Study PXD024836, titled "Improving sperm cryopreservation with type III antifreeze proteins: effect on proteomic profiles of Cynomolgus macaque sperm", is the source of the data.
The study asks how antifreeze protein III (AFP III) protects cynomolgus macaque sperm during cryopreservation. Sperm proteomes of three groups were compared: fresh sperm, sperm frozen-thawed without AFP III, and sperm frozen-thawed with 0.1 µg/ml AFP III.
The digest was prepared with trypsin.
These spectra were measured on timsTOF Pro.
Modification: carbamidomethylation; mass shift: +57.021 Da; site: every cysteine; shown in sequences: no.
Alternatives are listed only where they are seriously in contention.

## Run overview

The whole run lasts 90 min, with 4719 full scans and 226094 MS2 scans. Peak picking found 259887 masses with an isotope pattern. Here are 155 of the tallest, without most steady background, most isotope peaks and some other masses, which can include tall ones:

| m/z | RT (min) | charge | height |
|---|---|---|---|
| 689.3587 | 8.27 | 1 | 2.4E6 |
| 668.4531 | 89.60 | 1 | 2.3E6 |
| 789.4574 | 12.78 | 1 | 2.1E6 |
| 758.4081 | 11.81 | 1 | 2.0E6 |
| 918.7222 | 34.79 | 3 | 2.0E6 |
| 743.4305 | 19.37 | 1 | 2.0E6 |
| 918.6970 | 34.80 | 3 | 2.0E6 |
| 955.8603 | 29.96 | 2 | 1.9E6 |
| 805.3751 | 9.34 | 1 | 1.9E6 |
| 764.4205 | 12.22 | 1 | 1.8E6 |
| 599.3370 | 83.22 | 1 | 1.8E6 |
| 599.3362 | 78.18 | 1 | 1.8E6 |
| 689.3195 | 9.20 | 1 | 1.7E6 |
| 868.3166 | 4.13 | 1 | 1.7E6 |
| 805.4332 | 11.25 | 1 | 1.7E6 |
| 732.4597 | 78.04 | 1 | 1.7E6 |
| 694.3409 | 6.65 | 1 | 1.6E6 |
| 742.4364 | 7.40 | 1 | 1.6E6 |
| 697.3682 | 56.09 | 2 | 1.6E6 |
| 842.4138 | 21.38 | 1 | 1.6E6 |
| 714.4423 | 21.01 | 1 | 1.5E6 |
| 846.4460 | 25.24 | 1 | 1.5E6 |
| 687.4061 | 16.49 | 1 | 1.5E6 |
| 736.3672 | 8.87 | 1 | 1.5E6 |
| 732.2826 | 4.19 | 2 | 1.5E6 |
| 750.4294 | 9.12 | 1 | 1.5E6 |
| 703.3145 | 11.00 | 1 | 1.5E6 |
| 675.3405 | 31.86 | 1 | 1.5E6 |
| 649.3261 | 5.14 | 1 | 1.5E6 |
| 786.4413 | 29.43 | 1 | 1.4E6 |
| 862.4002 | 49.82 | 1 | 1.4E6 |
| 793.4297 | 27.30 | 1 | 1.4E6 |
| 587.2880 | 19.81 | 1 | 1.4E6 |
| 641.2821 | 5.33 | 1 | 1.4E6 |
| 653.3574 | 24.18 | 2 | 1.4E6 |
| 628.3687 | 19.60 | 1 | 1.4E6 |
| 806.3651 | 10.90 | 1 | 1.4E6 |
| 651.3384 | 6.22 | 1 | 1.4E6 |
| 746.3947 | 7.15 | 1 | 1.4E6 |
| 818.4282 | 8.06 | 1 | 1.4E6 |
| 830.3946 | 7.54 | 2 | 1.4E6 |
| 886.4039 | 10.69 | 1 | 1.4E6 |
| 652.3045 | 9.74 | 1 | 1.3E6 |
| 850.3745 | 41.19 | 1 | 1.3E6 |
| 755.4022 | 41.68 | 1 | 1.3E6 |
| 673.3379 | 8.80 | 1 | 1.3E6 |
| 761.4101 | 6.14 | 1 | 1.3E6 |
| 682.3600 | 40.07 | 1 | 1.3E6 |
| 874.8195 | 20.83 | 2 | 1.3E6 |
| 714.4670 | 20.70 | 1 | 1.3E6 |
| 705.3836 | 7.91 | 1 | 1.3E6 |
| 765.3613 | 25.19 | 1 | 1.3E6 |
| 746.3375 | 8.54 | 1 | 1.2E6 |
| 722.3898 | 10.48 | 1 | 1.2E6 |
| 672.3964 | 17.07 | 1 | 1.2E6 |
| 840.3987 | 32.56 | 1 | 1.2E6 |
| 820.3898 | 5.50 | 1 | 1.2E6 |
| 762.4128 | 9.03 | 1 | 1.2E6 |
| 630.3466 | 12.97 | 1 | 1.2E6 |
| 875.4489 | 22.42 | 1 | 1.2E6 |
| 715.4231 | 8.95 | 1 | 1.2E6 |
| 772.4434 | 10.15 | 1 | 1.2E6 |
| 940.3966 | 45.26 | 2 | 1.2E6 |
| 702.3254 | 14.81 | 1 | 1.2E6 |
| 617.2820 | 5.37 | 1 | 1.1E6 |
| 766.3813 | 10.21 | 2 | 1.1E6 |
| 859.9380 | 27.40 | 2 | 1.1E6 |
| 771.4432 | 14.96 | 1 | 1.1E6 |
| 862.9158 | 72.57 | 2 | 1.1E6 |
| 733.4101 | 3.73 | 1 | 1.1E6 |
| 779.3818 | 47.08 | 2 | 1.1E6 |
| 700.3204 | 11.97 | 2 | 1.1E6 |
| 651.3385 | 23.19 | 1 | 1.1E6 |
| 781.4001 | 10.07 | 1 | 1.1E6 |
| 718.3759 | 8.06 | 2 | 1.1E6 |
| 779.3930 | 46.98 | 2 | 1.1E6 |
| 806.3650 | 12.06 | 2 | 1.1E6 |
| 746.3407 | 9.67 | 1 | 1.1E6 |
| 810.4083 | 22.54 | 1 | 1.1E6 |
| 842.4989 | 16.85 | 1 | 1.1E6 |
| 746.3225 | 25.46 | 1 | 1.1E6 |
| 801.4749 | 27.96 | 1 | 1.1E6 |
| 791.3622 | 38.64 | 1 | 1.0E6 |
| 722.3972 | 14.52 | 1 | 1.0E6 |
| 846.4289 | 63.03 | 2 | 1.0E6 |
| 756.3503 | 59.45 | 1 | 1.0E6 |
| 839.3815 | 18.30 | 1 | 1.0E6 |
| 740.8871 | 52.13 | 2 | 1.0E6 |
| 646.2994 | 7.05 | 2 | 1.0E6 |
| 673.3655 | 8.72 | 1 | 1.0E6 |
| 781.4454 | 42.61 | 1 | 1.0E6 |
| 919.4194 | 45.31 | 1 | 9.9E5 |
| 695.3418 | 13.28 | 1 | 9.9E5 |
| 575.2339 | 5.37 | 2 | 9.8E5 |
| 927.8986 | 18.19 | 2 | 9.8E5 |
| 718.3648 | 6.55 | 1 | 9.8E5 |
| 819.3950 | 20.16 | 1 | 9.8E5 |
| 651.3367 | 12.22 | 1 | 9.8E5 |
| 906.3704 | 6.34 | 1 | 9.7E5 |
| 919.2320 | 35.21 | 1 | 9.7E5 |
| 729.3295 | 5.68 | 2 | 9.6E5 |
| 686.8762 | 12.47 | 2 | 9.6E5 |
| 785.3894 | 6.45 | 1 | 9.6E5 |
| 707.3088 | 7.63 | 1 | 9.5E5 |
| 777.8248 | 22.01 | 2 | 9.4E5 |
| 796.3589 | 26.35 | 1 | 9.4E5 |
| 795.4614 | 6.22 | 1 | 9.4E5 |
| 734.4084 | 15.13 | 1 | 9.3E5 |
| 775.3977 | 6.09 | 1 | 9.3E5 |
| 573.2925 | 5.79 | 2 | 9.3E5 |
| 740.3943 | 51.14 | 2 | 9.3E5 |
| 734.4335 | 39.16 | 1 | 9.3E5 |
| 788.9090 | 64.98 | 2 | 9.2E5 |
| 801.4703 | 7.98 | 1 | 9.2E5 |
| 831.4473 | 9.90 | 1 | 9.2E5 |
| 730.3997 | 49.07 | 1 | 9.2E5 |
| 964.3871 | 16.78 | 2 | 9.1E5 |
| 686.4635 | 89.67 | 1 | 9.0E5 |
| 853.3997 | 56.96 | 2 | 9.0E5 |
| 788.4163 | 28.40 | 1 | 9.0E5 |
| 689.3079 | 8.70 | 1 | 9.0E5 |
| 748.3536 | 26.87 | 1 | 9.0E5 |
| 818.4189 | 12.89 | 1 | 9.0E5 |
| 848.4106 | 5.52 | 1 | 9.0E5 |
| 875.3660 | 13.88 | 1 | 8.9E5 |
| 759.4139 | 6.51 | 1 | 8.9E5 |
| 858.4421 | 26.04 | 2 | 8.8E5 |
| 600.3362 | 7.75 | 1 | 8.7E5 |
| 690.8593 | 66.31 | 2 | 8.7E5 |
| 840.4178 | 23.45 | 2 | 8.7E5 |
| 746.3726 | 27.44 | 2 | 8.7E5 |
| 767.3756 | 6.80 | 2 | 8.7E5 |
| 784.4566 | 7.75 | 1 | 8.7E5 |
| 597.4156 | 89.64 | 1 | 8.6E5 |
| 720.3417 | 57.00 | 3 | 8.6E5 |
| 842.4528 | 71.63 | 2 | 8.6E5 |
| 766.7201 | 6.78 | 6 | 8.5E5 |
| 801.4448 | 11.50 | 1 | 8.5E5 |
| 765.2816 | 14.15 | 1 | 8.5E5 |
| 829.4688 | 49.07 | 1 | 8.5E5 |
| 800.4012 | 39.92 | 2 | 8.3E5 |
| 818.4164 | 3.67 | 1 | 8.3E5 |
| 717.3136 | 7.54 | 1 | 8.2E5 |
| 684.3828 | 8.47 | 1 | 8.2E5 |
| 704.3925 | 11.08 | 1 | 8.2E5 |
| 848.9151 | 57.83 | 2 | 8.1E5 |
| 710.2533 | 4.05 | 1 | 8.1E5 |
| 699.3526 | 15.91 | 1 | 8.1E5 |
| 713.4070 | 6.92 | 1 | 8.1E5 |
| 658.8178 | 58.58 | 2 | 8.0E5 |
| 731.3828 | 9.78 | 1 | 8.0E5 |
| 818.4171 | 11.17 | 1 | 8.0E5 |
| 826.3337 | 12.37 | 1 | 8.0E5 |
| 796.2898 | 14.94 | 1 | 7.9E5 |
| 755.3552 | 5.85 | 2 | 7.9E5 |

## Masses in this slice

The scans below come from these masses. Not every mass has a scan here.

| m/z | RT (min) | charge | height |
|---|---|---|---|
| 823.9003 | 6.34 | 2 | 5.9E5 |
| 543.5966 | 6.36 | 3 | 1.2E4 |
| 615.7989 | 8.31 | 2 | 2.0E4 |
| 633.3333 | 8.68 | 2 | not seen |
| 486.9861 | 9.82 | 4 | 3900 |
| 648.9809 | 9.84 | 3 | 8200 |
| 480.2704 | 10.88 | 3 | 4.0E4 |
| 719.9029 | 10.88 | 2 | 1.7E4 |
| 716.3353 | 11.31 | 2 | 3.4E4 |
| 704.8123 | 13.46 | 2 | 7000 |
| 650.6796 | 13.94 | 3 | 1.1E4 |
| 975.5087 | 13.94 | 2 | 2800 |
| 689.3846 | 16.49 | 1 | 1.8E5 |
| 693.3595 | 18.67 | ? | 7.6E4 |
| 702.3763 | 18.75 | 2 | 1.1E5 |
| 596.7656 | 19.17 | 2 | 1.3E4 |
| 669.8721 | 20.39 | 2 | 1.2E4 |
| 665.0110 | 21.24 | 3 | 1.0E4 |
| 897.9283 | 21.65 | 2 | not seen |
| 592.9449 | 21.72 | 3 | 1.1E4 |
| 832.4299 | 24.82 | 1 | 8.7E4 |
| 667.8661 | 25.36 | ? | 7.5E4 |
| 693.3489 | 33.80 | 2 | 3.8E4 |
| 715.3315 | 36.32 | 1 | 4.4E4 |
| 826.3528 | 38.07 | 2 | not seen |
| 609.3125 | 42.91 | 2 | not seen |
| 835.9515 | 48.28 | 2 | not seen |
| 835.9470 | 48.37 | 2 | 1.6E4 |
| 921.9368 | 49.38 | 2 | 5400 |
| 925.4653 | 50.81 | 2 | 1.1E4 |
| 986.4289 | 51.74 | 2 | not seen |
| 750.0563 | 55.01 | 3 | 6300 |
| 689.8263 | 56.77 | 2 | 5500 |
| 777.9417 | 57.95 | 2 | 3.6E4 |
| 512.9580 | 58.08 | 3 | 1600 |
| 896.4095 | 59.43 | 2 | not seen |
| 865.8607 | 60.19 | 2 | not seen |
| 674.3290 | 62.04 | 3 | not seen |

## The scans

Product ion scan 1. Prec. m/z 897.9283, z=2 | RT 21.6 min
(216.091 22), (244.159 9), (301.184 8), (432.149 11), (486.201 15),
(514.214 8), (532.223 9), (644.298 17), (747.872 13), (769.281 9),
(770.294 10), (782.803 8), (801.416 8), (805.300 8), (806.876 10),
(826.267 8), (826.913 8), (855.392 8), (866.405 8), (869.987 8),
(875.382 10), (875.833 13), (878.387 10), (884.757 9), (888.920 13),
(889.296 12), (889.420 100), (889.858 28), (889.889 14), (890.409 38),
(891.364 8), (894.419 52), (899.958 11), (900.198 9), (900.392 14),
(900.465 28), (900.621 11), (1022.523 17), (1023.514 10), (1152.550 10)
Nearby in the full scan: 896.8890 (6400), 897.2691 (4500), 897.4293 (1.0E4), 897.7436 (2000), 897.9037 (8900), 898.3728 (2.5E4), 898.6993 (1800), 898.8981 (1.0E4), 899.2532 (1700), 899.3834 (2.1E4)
Peptide matches:
1. QGDMVLEKPYSEATAR: high, 90%
Annotation:
432.15 → b_4
644.30 → b_6
747.87 → y_13^2+
888.92 → p-H2O^2+
889.42 → p-NH3^2+
894.42 → y_8

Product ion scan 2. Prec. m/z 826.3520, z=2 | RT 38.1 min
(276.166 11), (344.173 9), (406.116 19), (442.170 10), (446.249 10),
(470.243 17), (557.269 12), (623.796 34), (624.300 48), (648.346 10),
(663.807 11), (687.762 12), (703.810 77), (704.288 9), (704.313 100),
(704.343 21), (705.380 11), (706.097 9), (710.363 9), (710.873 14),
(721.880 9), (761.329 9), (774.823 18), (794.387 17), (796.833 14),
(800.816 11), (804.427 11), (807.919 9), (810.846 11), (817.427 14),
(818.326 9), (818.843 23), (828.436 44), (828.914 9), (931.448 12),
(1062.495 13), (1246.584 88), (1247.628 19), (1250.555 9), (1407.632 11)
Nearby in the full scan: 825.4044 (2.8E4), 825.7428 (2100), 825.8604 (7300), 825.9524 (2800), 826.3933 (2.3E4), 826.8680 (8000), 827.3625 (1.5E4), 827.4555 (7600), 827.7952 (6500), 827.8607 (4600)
Peptide matches:
1. NMCPSMNLFSHGTR: very high, 99%
Annotation:
276.17 → y_2
406.12 → b_3
470.24 → y_4
557.27 → y_5
623.80 → y_11^2+
624.30 → y_11^2+ isotope
703.81 → y_12^2+
704.31 → y_12^2+ isotope
704.34 → y_6
817.43 → y_7
931.45 → y_8
1062.50 → y_9
1246.58 → y_11

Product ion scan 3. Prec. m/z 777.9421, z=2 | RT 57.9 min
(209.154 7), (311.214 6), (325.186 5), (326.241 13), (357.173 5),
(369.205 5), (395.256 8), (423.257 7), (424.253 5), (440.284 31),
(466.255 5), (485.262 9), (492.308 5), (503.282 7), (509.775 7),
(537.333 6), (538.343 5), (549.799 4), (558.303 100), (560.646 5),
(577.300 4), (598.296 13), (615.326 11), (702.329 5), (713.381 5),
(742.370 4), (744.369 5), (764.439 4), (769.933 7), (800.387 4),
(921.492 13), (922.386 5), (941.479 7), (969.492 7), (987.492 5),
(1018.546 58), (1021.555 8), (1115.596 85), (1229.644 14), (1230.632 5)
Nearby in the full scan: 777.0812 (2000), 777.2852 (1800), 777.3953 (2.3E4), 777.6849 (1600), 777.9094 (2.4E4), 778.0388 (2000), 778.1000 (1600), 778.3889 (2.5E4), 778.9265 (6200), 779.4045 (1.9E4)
Peptide matches:
1. VILNPPGTFLEGVAK: high, 90%
Annotation:
325.19 → LNP internal
326.24 → b_3
357.17 → EGVA internal
423.26 → b_4-NH3
440.28 → b_4
485.26 → y_5-H2O
503.28 → y_5
509.78 → y_10^2+
537.33 → b_5
549.80 → y_11-NH3^2+
558.30 → y_11^2+
615.33 → y_12^2+
921.49 → y_9
1018.55 → y_10
1115.60 → y_11
1229.64 → y_12

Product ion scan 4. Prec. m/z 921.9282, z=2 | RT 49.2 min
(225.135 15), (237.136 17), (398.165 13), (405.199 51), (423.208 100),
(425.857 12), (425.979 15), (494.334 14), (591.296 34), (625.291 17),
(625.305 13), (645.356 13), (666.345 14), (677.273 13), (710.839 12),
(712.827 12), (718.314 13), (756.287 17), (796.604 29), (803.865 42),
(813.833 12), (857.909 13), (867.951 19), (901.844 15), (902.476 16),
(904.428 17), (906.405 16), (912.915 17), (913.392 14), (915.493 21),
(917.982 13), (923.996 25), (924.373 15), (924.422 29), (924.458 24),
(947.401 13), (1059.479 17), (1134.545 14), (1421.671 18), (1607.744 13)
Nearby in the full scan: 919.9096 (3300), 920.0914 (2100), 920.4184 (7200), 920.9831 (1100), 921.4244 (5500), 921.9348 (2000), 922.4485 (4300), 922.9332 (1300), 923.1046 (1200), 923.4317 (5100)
Peptide matches:
1. HVWPALMENDCVIMK: very low, 25%
Annotation:
237.14 → b_2
405.20 → b_3-H2O
423.21 → b_3
591.30 → b_5
677.27 → b_11^2+
710.84 → y_12^2+
718.31 → b_12-NH3^2+
803.87 → y_13^2+
912.92 → p-H2O^2+

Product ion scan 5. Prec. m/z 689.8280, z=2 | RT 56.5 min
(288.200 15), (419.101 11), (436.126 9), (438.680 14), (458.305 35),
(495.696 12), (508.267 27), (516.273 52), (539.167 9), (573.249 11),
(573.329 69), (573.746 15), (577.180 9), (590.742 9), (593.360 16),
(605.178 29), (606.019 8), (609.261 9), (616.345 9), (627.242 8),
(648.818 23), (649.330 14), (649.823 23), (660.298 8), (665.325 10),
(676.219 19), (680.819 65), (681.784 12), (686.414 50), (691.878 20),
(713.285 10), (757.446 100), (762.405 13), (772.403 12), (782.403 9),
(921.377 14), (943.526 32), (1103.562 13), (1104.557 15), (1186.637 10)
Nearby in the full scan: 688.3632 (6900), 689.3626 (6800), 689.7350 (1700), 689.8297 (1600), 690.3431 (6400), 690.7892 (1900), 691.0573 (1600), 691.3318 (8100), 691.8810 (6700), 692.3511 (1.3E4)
Peptide matches:
1. QM(ox)CWALDGLLR: very high, 99%
Annotation:
288.20 → y_2
419.10 → b_3-NH3
436.13 → b_3
458.31 → y_4
573.33 → y_5
605.18 → b_4-NH3
676.22 → b_5-NH3
680.82 → p-H2O^2+
686.41 → y_6
757.45 → y_7
943.53 → y_8
1103.56 → y_9
1104.56 → y_9 isotope

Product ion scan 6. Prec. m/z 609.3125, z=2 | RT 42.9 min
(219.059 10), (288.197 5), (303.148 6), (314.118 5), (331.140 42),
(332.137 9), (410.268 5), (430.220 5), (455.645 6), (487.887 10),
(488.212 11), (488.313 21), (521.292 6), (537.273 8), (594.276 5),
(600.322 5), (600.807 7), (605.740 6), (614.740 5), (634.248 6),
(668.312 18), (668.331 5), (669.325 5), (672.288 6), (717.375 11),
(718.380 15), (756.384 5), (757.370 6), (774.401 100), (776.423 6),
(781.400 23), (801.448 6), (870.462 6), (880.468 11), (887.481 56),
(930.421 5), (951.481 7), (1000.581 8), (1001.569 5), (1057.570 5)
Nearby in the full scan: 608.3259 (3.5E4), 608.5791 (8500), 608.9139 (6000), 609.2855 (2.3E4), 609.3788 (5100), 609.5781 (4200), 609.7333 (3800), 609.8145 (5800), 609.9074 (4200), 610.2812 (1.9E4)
Peptide matches:
1. CGLLGNDSLLR: very high, 99%
Annotation:
288.20 → y_2
303.15 → a_3
331.14 → b_3
488.31 → y_4
717.38 → y_6
756.38 → y_7-H2O
757.37 → y_7-NH3
774.40 → y_7
870.46 → y_8-NH3
887.48 → y_8
930.42 → b_9

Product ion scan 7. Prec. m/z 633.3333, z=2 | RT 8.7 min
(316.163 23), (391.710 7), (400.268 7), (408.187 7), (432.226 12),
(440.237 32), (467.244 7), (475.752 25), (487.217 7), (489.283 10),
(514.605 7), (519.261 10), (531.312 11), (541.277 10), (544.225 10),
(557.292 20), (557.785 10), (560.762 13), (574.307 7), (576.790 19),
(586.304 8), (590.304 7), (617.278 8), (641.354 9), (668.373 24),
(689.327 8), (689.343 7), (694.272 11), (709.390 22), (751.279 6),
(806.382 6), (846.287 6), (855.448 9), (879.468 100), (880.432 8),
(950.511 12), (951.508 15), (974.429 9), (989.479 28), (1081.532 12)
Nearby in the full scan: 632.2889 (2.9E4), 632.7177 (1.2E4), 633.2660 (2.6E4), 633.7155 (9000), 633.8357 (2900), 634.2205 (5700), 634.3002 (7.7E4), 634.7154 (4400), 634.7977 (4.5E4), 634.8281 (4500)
Peptide matches:
1. LAMAPNHAVVSR: very high, 99%
Annotation:
316.16 → b_3
391.71 → y_7^2+
440.24 → y_8^2+
467.24 → y_9-NH3^2+
475.75 → y_9^2+
519.26 → PNHAV internal
531.31 → y_5
541.28 → y_10^2+
576.79 → y_11^2+
668.37 → y_6
806.38 → b_8
879.47 → y_8
950.51 → y_9
1081.53 → y_10

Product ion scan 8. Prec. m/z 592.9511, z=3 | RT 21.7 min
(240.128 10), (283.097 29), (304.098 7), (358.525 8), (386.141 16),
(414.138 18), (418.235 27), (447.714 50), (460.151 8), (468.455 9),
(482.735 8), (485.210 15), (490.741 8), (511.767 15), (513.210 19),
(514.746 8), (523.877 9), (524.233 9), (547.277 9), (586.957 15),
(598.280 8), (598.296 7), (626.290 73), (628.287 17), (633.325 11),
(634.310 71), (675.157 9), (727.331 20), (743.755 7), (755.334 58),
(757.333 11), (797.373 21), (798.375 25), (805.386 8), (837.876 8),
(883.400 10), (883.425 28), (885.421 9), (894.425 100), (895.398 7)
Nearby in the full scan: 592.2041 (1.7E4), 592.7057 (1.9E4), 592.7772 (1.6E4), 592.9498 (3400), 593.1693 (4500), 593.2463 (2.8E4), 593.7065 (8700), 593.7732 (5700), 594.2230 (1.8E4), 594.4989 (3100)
Peptide matches:
1. QGDMVLE(-h2o)KPYSEATAR: low, 60%
2. QGD(-h2o)MVLEKPYSEATAR: very low, 20%
Annotation for the leading candidate:
283.10 → b_3-H2O
414.14 → b_4-H2O
418.24 → y_4
447.71 → y_8^2+
490.74 → b_9^2+
511.77 → y_9^2+
513.21 → b_5-H2O
547.28 → y_5
586.96 → p-H2O^3+
626.29 → b_6-H2O
634.31 → y_6
755.33 → b_7
797.37 → y_7
883.43 → b_8
894.43 → y_8

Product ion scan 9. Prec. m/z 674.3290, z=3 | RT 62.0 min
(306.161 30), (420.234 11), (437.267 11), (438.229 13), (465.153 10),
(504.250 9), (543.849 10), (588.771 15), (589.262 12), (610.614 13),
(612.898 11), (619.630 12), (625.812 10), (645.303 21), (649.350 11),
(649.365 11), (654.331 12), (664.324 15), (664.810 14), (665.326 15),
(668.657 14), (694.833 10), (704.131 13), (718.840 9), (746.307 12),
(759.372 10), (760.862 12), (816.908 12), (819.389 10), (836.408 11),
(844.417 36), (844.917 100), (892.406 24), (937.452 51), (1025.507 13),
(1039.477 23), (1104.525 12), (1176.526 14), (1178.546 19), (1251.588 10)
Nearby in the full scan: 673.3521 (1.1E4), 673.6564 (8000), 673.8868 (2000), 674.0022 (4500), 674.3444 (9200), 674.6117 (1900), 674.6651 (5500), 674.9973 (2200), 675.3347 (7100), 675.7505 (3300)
Peptide matches:
1. FWGLEVIHFNNPEYQK: very high, 99%
Annotation:
306.16 → a_2
438.23 → y_3
504.25 → b_4
588.77 → y_9^2+
645.30 → y_10^2+
664.32 → y_5
668.66 → p-NH3^3+
759.37 → y_12^2+
844.42 → y_14^2+
892.41 → y_7
937.45 → y_15^2+
1039.48 → y_8
1176.53 → y_9

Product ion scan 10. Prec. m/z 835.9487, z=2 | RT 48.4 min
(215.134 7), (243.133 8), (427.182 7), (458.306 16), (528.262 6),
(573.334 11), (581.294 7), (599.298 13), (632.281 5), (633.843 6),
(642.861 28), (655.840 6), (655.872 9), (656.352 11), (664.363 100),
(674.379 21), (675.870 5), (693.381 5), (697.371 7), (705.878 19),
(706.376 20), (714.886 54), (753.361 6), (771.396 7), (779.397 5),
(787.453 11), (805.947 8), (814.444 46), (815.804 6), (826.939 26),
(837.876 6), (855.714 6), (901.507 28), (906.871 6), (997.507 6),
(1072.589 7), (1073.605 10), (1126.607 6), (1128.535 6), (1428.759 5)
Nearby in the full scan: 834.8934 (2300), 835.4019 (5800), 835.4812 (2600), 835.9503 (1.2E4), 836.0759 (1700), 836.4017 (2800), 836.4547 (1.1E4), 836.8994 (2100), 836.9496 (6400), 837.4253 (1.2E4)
Peptide matches:
1. LETPSAK(carb)NLTDIGIR: high, 90%
Annotation:
215.13 → a_2
243.13 → b_2
458.31 → y_4
528.26 → b_5
573.33 → y_5
581.29 → b_6-H2O
599.30 → b_6
655.84 → y_12-NH3^2+
664.36 → y_12^2+
674.38 → y_6
705.88 → y_13-H2O^2+
706.38 → y_13-NH3^2+
714.89 → y_13^2+
753.36 → b_7-NH3
779.40 → y_14^2+
787.45 → y_7
826.94 → p-H2O^2+
901.51 → y_8
997.51 → b_9
1072.59 → y_9
1126.61 → y_10-NH3
1428.76 → y_13

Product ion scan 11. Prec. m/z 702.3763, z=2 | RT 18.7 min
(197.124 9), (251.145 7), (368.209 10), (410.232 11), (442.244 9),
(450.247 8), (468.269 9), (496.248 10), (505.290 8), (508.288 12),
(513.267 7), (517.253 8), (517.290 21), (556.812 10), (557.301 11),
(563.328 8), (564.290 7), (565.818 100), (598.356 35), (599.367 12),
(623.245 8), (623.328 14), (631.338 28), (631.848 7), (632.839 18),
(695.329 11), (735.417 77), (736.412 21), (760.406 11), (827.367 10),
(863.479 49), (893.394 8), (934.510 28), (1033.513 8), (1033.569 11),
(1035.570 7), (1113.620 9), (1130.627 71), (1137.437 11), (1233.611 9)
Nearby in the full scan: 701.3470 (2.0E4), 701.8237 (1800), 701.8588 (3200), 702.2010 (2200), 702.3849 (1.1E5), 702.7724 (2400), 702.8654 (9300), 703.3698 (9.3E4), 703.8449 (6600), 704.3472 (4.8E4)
Peptide matches:
1. AAMPVAQHLNPVR: very high, 99%
Annotation:
251.15 → HL internal
368.21 → y_6^2+
517.25 → b_10^2+
517.29 → y_9^2+
557.30 → y_10-NH3^2+
565.82 → y_10^2+
598.36 → y_5
631.34 → y_11^2+
735.42 → y_6
863.48 → y_7
934.51 → y_8
1033.51 → b_10
1033.57 → y_9
1130.63 → y_10

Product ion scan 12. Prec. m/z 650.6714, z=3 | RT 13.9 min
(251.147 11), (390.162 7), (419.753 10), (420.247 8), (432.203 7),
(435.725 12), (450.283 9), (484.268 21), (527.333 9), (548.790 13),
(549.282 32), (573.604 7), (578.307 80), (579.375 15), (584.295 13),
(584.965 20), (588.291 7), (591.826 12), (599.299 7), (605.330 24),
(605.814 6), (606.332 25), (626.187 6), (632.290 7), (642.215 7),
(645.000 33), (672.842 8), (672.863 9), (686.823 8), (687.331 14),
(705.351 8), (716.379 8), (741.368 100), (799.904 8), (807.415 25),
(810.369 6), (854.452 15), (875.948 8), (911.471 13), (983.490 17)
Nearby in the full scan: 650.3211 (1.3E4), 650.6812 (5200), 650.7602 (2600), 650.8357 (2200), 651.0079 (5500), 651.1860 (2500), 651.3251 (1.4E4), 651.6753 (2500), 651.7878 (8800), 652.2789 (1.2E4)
Peptide matches:
1. KAHLKPYEEIYGVSSTK: very high, 99%
Annotation:
251.15 → HL internal
390.16 → PYE internal
419.75 → b_7^2+
450.28 → b_4
484.27 → b_8^2+
548.79 → b_9^2+
578.31 → y_6
605.33 → b_10^2+
632.29 → PYEEI internal
645.00 → p-NH3^3+
686.82 → y_12^2+
741.37 → y_7
799.90 → b_14-NH3^2+
807.42 → y_14^2+
854.45 → y_8
875.95 → y_15^2+
911.47 → y_16^2+
983.49 → y_9

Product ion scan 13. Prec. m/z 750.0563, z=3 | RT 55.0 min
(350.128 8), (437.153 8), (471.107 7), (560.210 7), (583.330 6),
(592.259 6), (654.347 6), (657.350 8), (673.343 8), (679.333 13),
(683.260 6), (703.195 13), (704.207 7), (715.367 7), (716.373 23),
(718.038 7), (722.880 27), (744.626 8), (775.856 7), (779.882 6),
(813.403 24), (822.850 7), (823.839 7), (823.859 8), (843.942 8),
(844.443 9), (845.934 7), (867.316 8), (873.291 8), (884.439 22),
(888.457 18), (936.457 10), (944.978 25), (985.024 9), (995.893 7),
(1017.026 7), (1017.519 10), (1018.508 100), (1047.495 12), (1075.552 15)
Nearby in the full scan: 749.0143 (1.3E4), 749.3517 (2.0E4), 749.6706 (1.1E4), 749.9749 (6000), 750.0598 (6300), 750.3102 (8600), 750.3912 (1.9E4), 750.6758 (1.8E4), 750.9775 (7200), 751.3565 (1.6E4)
Peptide matches:
1. VIFDSLEPHREPLPGIWDK: high, 90%
Annotation:
657.35 → b_6-H2O
715.37 → y_6
722.88 → y_12^2+
843.94 → y_14^2+
844.44 → b_15^2+
936.46 → y_16-NH3^2+
944.98 → y_16^2+
985.02 → b_17-H2O^2+
1018.51 → y_17^2+

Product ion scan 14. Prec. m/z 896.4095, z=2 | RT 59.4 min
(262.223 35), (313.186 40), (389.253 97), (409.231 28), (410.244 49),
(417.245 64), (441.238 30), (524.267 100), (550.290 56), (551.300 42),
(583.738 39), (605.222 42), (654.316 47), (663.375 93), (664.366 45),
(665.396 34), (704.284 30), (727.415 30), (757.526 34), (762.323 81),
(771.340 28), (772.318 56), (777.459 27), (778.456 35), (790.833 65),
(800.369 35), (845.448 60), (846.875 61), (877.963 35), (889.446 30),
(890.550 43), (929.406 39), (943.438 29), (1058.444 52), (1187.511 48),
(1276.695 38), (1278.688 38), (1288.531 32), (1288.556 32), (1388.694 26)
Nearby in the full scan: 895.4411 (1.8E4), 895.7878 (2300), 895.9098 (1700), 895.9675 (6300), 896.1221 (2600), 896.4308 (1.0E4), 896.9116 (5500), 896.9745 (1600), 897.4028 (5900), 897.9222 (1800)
Peptide matches:
1. VLGFSTEEEFEDYVK: high, 90%
Annotation:
389.25 → a_4
417.25 → b_4
524.27 → y_4
800.37 → y_6
846.88 → y_14^2+
929.41 → y_7
1058.44 → y_8
1187.51 → y_9
1288.56 → y_10

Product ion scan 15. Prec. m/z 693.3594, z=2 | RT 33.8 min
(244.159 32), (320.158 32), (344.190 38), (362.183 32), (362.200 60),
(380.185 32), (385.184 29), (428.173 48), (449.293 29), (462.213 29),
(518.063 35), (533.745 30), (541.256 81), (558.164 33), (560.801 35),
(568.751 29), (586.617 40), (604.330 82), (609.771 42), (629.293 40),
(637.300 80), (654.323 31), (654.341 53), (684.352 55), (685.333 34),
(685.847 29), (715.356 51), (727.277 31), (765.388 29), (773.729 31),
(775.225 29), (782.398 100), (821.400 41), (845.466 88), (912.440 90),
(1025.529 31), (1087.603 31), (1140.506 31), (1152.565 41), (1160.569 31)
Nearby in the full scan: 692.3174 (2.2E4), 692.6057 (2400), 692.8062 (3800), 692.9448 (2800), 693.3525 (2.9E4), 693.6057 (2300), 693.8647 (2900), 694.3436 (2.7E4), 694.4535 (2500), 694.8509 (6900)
Peptide matches:
1. QST(-h2o)EILQELQSK: low, 50%
2. QS(-h2o)TEILQELQSK: very low, 35%
Annotation for the leading candidate:
344.19 → y_3-H2O
362.20 → y_3
428.17 → b_4
541.26 → b_5
604.33 → y_5
654.34 → b_6
684.35 → p-H2O^2+
715.36 → y_6-NH3
782.40 → b_7
845.47 → y_7
1087.60 → y_9
1152.57 → b_10

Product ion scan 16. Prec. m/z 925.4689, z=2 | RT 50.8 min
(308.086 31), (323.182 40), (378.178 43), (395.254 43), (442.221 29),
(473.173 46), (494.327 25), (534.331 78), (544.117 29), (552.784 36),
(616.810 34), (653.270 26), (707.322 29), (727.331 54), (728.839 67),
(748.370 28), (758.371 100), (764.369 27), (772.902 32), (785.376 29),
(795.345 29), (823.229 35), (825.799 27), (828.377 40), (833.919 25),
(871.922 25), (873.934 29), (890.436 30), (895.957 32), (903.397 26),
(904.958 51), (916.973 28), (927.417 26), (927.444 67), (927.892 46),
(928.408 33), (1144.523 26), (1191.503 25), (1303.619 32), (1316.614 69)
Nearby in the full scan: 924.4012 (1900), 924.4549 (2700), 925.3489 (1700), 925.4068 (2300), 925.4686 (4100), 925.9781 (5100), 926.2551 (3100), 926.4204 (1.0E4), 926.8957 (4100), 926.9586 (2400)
Peptide matches:
1. ALVIHPEEDVQIQACK: low, 40%
Annotation:
378.18 → y_3
534.33 → b_5
727.33 → y_12^2+
916.97 → p-NH3^2+
1316.61 → y_11

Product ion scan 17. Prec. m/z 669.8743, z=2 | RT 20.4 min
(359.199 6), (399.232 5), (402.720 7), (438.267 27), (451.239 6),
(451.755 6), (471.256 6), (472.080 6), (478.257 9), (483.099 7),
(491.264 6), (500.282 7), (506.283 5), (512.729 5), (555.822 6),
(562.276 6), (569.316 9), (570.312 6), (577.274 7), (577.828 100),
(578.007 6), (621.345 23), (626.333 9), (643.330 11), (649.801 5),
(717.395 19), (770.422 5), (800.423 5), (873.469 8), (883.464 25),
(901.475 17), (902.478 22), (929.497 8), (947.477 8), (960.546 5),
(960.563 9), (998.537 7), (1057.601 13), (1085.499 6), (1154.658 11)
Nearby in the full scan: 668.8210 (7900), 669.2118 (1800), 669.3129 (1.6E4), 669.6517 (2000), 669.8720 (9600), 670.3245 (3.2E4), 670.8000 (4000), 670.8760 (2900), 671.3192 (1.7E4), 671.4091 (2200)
Peptide matches:
1. PSPPPRPATPPPK: very high, 99%
Annotation:
438.27 → y_4
451.24 → b_9^2+
491.26 → b_10-NH3^2+
569.32 → y_11-NH3^2+
577.83 → y_11^2+
621.35 → y_12^2+
800.42 → b_8
883.46 → b_9-H2O
901.48 → b_9
960.56 → y_9
998.54 → b_10
1057.60 → y_10
1154.66 → y_11

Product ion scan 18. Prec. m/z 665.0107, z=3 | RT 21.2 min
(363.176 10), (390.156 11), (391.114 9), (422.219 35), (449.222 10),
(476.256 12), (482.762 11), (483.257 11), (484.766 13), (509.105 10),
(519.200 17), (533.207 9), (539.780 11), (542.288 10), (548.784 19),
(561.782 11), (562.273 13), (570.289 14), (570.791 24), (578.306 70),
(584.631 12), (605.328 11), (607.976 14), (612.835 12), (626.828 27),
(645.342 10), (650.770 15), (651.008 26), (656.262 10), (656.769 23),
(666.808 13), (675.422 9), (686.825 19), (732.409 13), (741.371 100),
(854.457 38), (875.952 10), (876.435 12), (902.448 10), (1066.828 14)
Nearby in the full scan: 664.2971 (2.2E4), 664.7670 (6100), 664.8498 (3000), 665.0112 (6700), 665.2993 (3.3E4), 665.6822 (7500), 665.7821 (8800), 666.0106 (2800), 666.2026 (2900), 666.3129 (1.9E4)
Peptide matches:
1. K(carb)AHLKPYEEIYGVSSTK: very low, 30%
Annotation:
363.18 → b_3-NH3
422.22 → y_4
476.26 → b_4-NH3
519.20 → PYEE internal
561.78 → b_9-NH3^2+
570.29 → b_9^2+
578.31 → y_6
607.98 → y_16^3+
626.83 → b_10^2+
686.83 → y_12^2+
741.37 → y_7
854.46 → y_8
875.95 → y_15^2+
902.45 → y_16-H2O^2+

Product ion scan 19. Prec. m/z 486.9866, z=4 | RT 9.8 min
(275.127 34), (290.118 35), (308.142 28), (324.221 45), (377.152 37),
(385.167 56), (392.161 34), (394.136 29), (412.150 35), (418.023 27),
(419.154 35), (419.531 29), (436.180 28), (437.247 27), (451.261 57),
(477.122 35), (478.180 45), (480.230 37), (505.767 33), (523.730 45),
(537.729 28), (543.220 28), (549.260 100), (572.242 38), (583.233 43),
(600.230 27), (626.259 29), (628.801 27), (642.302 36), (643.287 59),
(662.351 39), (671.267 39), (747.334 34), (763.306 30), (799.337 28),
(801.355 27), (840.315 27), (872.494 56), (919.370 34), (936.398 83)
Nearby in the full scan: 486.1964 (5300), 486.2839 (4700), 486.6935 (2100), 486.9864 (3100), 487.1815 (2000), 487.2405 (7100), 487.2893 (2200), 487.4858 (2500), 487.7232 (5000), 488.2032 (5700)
Peptide matches:
1. HQYNQQHHPLLLECK: high, 90%
Annotation:
290.12 → y_2-NH3
412.15 → b_3-NH3
419.15 → y_3-NH3
436.18 → y_3
543.22 → b_4
549.26 → y_4
642.30 → b_10^2+
662.35 → y_5
799.34 → b_6
872.49 → y_7
919.37 → b_7-NH3
936.40 → b_7

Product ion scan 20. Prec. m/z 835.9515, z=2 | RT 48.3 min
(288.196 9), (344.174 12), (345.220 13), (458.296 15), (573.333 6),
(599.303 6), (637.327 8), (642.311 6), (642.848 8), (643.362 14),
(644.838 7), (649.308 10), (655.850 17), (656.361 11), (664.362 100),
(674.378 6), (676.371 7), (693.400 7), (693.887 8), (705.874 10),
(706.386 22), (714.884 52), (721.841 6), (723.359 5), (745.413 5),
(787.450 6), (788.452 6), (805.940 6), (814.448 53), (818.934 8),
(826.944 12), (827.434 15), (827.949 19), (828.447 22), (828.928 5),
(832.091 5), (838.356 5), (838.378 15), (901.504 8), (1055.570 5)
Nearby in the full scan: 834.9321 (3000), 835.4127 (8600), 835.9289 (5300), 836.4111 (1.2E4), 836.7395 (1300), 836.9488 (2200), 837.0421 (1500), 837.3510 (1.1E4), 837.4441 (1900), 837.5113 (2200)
Same precursor as scan 10 and at about the same time. Recurring here: that scan's b_6, y_4, y_5, y_6, y_7, y_8, y_12^2+ and y_13^2+.
Peptide matches:
1. LETPSAK(carb)NLTDIGIR: high, 90%
Annotation:
288.20 → y_2
344.17 → b_3
345.22 → y_3
458.30 → y_4
573.33 → y_5
599.30 → b_6
655.85 → y_12-NH3^2+
656.36 → y_6-H2O
664.36 → y_12^2+
674.38 → y_6
705.87 → y_13-H2O^2+
706.39 → y_13-NH3^2+
714.88 → y_13^2+
787.45 → y_7
788.45 → y_7 isotope
826.94 → p-H2O^2+
827.43 → p-NH3^2+
901.50 → y_8
1055.57 → y_9-NH3

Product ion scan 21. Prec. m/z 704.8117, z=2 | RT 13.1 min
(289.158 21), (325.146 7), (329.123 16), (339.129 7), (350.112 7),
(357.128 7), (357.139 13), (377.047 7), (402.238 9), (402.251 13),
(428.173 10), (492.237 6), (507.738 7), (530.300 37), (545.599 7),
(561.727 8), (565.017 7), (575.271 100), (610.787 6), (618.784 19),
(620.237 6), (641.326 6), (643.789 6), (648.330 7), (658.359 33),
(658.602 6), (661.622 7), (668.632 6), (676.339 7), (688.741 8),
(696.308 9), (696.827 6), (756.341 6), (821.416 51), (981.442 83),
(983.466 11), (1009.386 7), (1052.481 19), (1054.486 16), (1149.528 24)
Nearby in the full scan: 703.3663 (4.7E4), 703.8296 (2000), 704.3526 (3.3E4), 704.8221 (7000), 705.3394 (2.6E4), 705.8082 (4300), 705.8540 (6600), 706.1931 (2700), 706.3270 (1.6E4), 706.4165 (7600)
Peptide matches:
1. DGSPACYQQLNR: very high, 99%
Annotation:
289.16 → y_2
329.12 → PAC internal
339.13 → b_4-H2O
357.14 → b_4
402.24 → y_3
428.17 → b_5
530.30 → y_4
575.27 → y_9^2+
618.78 → y_10^2+
641.33 → y_5-NH3
658.36 → y_5
696.31 → p-NH3^2+
821.42 → y_6
981.44 → y_7
1052.48 → y_8
1149.53 → y_9

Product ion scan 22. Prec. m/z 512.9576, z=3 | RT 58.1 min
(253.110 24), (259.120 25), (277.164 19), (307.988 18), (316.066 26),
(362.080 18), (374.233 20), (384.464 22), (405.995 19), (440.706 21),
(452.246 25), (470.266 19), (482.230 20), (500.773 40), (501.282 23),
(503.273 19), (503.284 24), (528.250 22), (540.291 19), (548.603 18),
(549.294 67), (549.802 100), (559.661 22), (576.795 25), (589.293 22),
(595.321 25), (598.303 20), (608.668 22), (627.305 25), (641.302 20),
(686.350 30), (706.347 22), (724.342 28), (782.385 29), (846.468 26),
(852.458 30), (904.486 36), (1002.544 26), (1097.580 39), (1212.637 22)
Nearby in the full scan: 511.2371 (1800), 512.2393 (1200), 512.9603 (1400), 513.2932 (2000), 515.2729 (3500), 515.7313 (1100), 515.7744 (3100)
Peptide matches:
1. VILNPPGT(-h2o)FLEGVAK: very low, 35%
Annotation:
374.23 → y_4
452.25 → y_9^2+
500.77 → y_10^2+
503.28 → y_5
540.29 → y_11-H2O^2+
549.29 → y_11^2+
595.32 → PPGT(-h2o)FL internal
627.31 → PGT(-h2o)FLE internal
846.47 → y_8
904.49 → b_9-NH3
1097.58 → y_11

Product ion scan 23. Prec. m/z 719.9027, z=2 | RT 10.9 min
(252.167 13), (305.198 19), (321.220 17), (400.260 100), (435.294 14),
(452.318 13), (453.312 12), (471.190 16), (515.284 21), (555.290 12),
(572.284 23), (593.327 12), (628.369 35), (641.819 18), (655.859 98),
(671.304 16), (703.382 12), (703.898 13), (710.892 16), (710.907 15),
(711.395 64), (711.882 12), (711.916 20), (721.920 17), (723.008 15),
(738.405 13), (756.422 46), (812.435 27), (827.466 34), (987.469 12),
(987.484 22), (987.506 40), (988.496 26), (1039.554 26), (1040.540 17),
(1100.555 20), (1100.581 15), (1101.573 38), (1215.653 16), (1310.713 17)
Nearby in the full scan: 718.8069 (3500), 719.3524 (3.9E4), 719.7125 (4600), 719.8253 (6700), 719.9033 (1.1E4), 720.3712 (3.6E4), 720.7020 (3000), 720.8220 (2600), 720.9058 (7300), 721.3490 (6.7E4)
Peptide matches:
1. KPLLCAQIDKPR: very high, 99%
Annotation:
321.22 → b_3-H2O
400.26 → y_3
435.29 → b_4-NH3
452.32 → b_4
515.28 → y_4
555.29 → PLLCA internal
628.37 → y_5
655.86 → y_11^2+
710.91 → p-H2O^2+
711.40 → p-NH3^2+
738.41 → y_6-H2O
756.42 → y_6
827.47 → y_7
987.51 → y_8
1039.55 → b_9
1100.58 → y_9
1310.71 → y_11

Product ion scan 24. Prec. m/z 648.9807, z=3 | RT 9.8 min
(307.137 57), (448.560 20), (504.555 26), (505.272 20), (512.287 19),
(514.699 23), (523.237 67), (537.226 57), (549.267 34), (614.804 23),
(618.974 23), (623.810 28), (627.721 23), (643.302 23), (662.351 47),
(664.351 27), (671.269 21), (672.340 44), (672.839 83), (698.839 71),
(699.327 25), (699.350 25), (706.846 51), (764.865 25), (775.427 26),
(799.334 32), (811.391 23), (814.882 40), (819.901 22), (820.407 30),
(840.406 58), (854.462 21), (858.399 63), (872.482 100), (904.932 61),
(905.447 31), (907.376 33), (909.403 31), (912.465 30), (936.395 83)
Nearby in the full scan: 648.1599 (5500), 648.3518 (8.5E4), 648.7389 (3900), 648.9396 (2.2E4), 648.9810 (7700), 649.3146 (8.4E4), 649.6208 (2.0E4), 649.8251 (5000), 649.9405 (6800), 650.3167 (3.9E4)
Same neutral mass as scan 19, at another charge and at about the same time. Recurring here: that scan's b_6, b_7, y_4, y_5 and y_7.
Peptide matches:
1. HQYNQQHHPLLLECK: very high, 99%
Annotation:
307.14 → y_2
505.27 → y_8^2+
537.23 → b_8^2+
549.27 → y_4
643.30 → p-NH3^3+
662.35 → y_5
671.27 → b_5
698.84 → b_11^2+
775.43 → y_6
799.33 → b_6
811.39 → b_13-NH3^2+
819.90 → b_13^2+
820.41 → b_13^2+ isotope
840.41 → y_13^2+
854.46 → y_7-H2O
872.48 → y_7
936.40 → b_7

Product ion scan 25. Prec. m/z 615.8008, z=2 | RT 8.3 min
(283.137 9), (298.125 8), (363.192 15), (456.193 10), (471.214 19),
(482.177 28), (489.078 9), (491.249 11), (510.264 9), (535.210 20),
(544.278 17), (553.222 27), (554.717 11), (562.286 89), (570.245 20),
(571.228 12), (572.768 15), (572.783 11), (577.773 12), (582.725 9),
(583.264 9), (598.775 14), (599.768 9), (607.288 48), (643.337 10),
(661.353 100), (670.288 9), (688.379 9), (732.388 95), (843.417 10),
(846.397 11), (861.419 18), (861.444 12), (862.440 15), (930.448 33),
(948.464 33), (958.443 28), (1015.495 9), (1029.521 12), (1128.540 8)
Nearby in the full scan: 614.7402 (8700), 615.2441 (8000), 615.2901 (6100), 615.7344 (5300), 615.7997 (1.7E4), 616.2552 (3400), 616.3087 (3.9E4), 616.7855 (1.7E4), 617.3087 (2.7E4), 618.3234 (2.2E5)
Peptide matches:
1. SNVS(-h2o)EAVAQSTR: low, 40%
2. S(-h2o)NVSEAVAQSTR: very low, 35%
3. SNVSE(-h2o)AVAQSTR: very low, 5%
Annotation for the leading candidate:
283.14 → b_3-H2O
363.19 → y_3
482.18 → b_5-NH3
491.25 → y_4
544.28 → y_5-H2O
553.22 → b_6-NH3
562.29 → y_5
570.25 → b_6
607.29 → p-NH3^2+
643.34 → y_6-H2O
661.35 → y_6
732.39 → y_7
843.42 → y_8-H2O
861.42 → y_8
930.45 → y_9
1029.52 → y_10

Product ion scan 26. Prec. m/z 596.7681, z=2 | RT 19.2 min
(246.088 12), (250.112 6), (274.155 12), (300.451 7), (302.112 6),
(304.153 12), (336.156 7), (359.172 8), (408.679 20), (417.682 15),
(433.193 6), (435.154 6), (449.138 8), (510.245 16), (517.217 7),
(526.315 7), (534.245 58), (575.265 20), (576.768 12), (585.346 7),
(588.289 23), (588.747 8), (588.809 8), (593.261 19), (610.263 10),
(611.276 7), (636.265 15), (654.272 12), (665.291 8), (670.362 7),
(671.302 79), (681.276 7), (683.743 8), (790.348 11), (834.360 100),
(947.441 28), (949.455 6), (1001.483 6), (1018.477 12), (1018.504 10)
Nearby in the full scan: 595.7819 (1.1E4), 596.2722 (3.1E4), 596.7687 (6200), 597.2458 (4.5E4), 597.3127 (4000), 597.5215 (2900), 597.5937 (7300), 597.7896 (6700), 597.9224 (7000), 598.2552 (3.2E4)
Peptide matches:
1. (carb)-MALYHTEER: high, 85%
Annotation:
246.09 → b_2
304.15 → y_2
336.16 → y_5^2+
359.17 → b_3
408.68 → y_6-H2O^2+
417.68 → y_6^2+
433.19 → y_3
517.22 → y_4-NH3
534.25 → y_4
654.27 → y_5-NH3
671.30 → y_5
834.36 → y_6
947.44 → y_7
1018.48 → y_8

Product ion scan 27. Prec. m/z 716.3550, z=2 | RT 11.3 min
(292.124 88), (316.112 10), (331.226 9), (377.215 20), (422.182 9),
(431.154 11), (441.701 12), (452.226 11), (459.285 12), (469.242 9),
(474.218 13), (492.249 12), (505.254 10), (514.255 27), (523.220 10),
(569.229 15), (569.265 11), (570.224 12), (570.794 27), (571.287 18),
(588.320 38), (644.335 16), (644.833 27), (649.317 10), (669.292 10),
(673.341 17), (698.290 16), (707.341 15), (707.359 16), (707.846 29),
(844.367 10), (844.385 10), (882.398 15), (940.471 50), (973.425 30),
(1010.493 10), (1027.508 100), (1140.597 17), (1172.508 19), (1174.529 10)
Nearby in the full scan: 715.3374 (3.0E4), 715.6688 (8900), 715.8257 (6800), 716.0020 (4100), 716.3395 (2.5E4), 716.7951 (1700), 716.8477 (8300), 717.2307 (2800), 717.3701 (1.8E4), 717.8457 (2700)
Peptide matches:
1. SGFISSHQEQALK: very high, 99%
Annotation:
292.12 → b_3
331.23 → y_3
459.29 → y_4
492.25 → b_5
505.25 → y_9-H2O^2+
514.26 → y_9^2+
523.22 → HQEQ internal
570.79 → y_10^2+
588.32 → y_5
644.34 → y_11^2+
707.36 → p-H2O^2+
707.85 → p-NH3^2+
844.39 → b_8
940.47 → y_8
973.43 → b_9
1010.49 → y_9-NH3
1027.51 → y_9
1140.60 → y_10
1172.51 → b_11

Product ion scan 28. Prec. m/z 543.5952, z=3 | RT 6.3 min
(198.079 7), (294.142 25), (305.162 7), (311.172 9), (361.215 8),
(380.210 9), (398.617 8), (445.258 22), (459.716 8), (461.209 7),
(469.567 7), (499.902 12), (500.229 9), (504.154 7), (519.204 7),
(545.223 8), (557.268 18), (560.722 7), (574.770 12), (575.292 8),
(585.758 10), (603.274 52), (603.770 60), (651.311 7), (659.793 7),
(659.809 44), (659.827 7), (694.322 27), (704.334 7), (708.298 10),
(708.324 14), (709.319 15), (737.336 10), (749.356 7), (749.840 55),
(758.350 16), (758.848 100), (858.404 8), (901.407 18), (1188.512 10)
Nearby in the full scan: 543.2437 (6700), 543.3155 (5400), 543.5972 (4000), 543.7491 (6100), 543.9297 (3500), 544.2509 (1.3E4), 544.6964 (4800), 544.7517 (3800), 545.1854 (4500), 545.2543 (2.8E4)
Peptide matches:
1. LQS(-h2o)IGTENTEENRR: high, 90%
Annotation:
294.14 → b_3-NH3
311.17 → b_3
445.26 → y_3
459.72 → y_7^2+
557.27 → y_4-NH3
574.77 → y_9^2+
603.27 → y_10^2+
603.77 → y_10^2+ isotope
651.31 → y_11-NH3^2+
659.83 → y_11^2+
694.32 → y_12^2+
749.36 → y_13-H2O^2+
749.84 → y_13-NH3^2+
758.35 → y_13^2+
901.41 → y_7-NH3
1188.51 → y_10-NH3

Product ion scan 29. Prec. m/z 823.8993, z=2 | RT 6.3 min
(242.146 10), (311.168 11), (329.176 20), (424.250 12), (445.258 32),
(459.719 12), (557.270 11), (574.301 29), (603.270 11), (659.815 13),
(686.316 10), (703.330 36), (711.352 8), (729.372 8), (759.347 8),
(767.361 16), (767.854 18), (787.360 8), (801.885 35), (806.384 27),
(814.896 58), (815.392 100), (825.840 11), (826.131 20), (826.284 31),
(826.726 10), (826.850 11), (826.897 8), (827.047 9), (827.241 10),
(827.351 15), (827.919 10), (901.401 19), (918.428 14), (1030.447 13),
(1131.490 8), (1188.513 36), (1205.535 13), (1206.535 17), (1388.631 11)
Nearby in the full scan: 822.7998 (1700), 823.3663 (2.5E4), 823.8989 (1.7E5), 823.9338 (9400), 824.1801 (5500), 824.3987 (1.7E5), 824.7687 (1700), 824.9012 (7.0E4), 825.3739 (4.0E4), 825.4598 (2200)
Compared with scan 28, this peptide measures about 18.02 Da heavier. The peaks in common include that scan's y_3, y_7^2+, y_10^2+ and y_11^2+. Shifted by that mass, divided by the ion's charge: that scan's y_12^2+ to 703.33, y_13^2+ to 767.36.
Peptide matches:
1. LQSIGTENTEENRR: very high, 99%
Annotation:
242.15 → b_2
311.17 → b_3-H2O
329.18 → b_3
424.25 → b_4-H2O
445.26 → y_3
459.72 → y_7^2+
557.27 → y_4-NH3
574.30 → y_4
603.27 → y_10^2+
659.82 → y_11^2+
686.32 → y_5-NH3
703.33 → y_12^2+
711.35 → b_7-H2O
729.37 → b_7
767.36 → y_13^2+
787.36 → y_6-NH3
814.90 → p-H2O^2+
815.39 → p-NH3^2+
901.40 → y_7-NH3
918.43 → y_7
1030.45 → y_8-NH3
1131.49 → y_9-NH3
1188.51 → y_10-NH3
1205.54 → y_10
1206.54 → y_10 isotope
1388.63 → y_12-NH3

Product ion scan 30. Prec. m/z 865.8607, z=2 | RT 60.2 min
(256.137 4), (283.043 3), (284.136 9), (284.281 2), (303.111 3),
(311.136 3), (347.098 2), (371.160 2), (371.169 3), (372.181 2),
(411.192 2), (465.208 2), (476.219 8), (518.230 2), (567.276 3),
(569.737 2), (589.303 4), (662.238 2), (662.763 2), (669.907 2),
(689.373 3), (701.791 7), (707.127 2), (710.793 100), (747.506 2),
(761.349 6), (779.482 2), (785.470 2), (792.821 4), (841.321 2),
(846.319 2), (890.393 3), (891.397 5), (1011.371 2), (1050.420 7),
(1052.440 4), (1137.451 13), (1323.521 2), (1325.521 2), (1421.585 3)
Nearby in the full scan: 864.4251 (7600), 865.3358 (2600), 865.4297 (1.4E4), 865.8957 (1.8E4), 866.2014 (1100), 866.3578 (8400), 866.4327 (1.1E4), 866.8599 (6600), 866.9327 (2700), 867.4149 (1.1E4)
Peptide matches:
1. FYPWSCEGDIWDR: very high, 99%
Annotation:
284.14 → PW internal
311.14 → b_2
347.10 → CEG internal
371.17 → PWS internal
476.22 → y_3
589.30 → y_4
701.79 → y_11-H2O^2+
710.79 → y_11^2+
761.35 → y_6
841.32 → b_6
890.39 → y_7
1050.42 → y_8
1137.45 → y_9
1323.52 → y_10

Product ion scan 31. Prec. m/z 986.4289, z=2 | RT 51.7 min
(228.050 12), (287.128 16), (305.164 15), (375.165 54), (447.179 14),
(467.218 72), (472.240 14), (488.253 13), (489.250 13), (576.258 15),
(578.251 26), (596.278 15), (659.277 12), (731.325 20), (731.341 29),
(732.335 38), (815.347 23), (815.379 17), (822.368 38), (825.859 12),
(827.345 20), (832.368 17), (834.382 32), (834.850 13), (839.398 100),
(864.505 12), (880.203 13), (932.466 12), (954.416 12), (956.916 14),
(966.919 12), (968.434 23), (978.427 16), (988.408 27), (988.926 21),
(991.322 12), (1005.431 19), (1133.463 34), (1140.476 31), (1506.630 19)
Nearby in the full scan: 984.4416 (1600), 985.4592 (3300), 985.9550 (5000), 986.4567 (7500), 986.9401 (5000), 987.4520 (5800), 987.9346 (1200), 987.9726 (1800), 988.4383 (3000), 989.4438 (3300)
Peptide matches:
1. TCLLNETGDEPFQYK(carb)N: low, 40%
Annotation:
287.13 → y_2-NH3
375.17 → b_3
467.22 → y_3
488.25 → b_4
578.25 → y_4-NH3
731.34 → b_6
815.35 → b_7-NH3
822.37 → y_6-NH3
832.37 → b_7
839.40 → y_6
968.43 → y_7
1133.46 → b_10
1140.48 → y_9

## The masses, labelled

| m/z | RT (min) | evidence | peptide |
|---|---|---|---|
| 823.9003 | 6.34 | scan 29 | LQSIGTENTEENRR |
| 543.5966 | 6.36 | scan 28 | LQS(-h2o)IGTENTEENRR |
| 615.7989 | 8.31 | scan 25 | SNVS(-h2o)EAVAQSTR (only a guess) |
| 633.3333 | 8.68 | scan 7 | LAMAPNHAVVSR |
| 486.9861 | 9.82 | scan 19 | HQYNQQHHPLLLECK |
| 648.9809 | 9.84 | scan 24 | HQYNQQHHPLLLECK |
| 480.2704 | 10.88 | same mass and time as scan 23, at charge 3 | KPLLCAQIDKPR |
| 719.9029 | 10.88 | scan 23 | KPLLCAQIDKPR |
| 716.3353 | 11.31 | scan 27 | SGFISSHQEQALK |
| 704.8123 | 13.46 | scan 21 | DGSPACYQQLNR |
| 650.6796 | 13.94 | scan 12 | KAHLKPYEEIYGVSSTK |
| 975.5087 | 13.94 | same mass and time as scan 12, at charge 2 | KAHLKPYEEIYGVSSTK |
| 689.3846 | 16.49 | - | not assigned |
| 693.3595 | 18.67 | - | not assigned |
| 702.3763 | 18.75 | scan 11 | AAMPVAQHLNPVR |
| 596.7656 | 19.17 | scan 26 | (carb)-MALYHTEER |
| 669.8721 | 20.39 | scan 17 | PSPPPRPATPPPK |
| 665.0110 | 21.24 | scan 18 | K(carb)AHLKPYEEIYGVSSTK (only a guess) |
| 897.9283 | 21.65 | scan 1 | QGDMVLEKPYSEATAR |
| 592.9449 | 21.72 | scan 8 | QGDMVLE(-h2o)KPYSEATAR (uncertain) |
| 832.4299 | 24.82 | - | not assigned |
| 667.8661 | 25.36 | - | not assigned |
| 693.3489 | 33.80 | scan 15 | QST(-h2o)EILQELQSK (site uncertain) |
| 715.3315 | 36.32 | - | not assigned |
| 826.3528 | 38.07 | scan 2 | NMCPSMNLFSHGTR |
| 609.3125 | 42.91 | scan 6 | CGLLGNDSLLR |
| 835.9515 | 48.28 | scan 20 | LETPSAK(carb)NLTDIGIR |
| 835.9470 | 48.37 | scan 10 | LETPSAK(carb)NLTDIGIR |
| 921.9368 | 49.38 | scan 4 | HVWPALMENDCVIMK (only a guess) |
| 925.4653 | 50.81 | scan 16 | ALVIHPEEDVQIQACK (only a guess) |
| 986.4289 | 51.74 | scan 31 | TCLLNETGDEPFQYK(carb)N (only a guess) |
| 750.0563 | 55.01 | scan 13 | VIFDSLEPHREPLPGIWDK |
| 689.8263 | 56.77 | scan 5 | QM(ox)CWALDGLLR |
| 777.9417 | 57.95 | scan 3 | VILNPPGTFLEGVAK |
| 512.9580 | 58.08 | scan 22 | VILNPPGT(-h2o)FLEGVAK (only a guess) |
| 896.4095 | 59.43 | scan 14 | VLGFSTEEEFEDYVK |
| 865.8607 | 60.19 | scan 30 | FYPWSCEGDIWDR |
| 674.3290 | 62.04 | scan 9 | FWGLEVIHFNNPEYQK |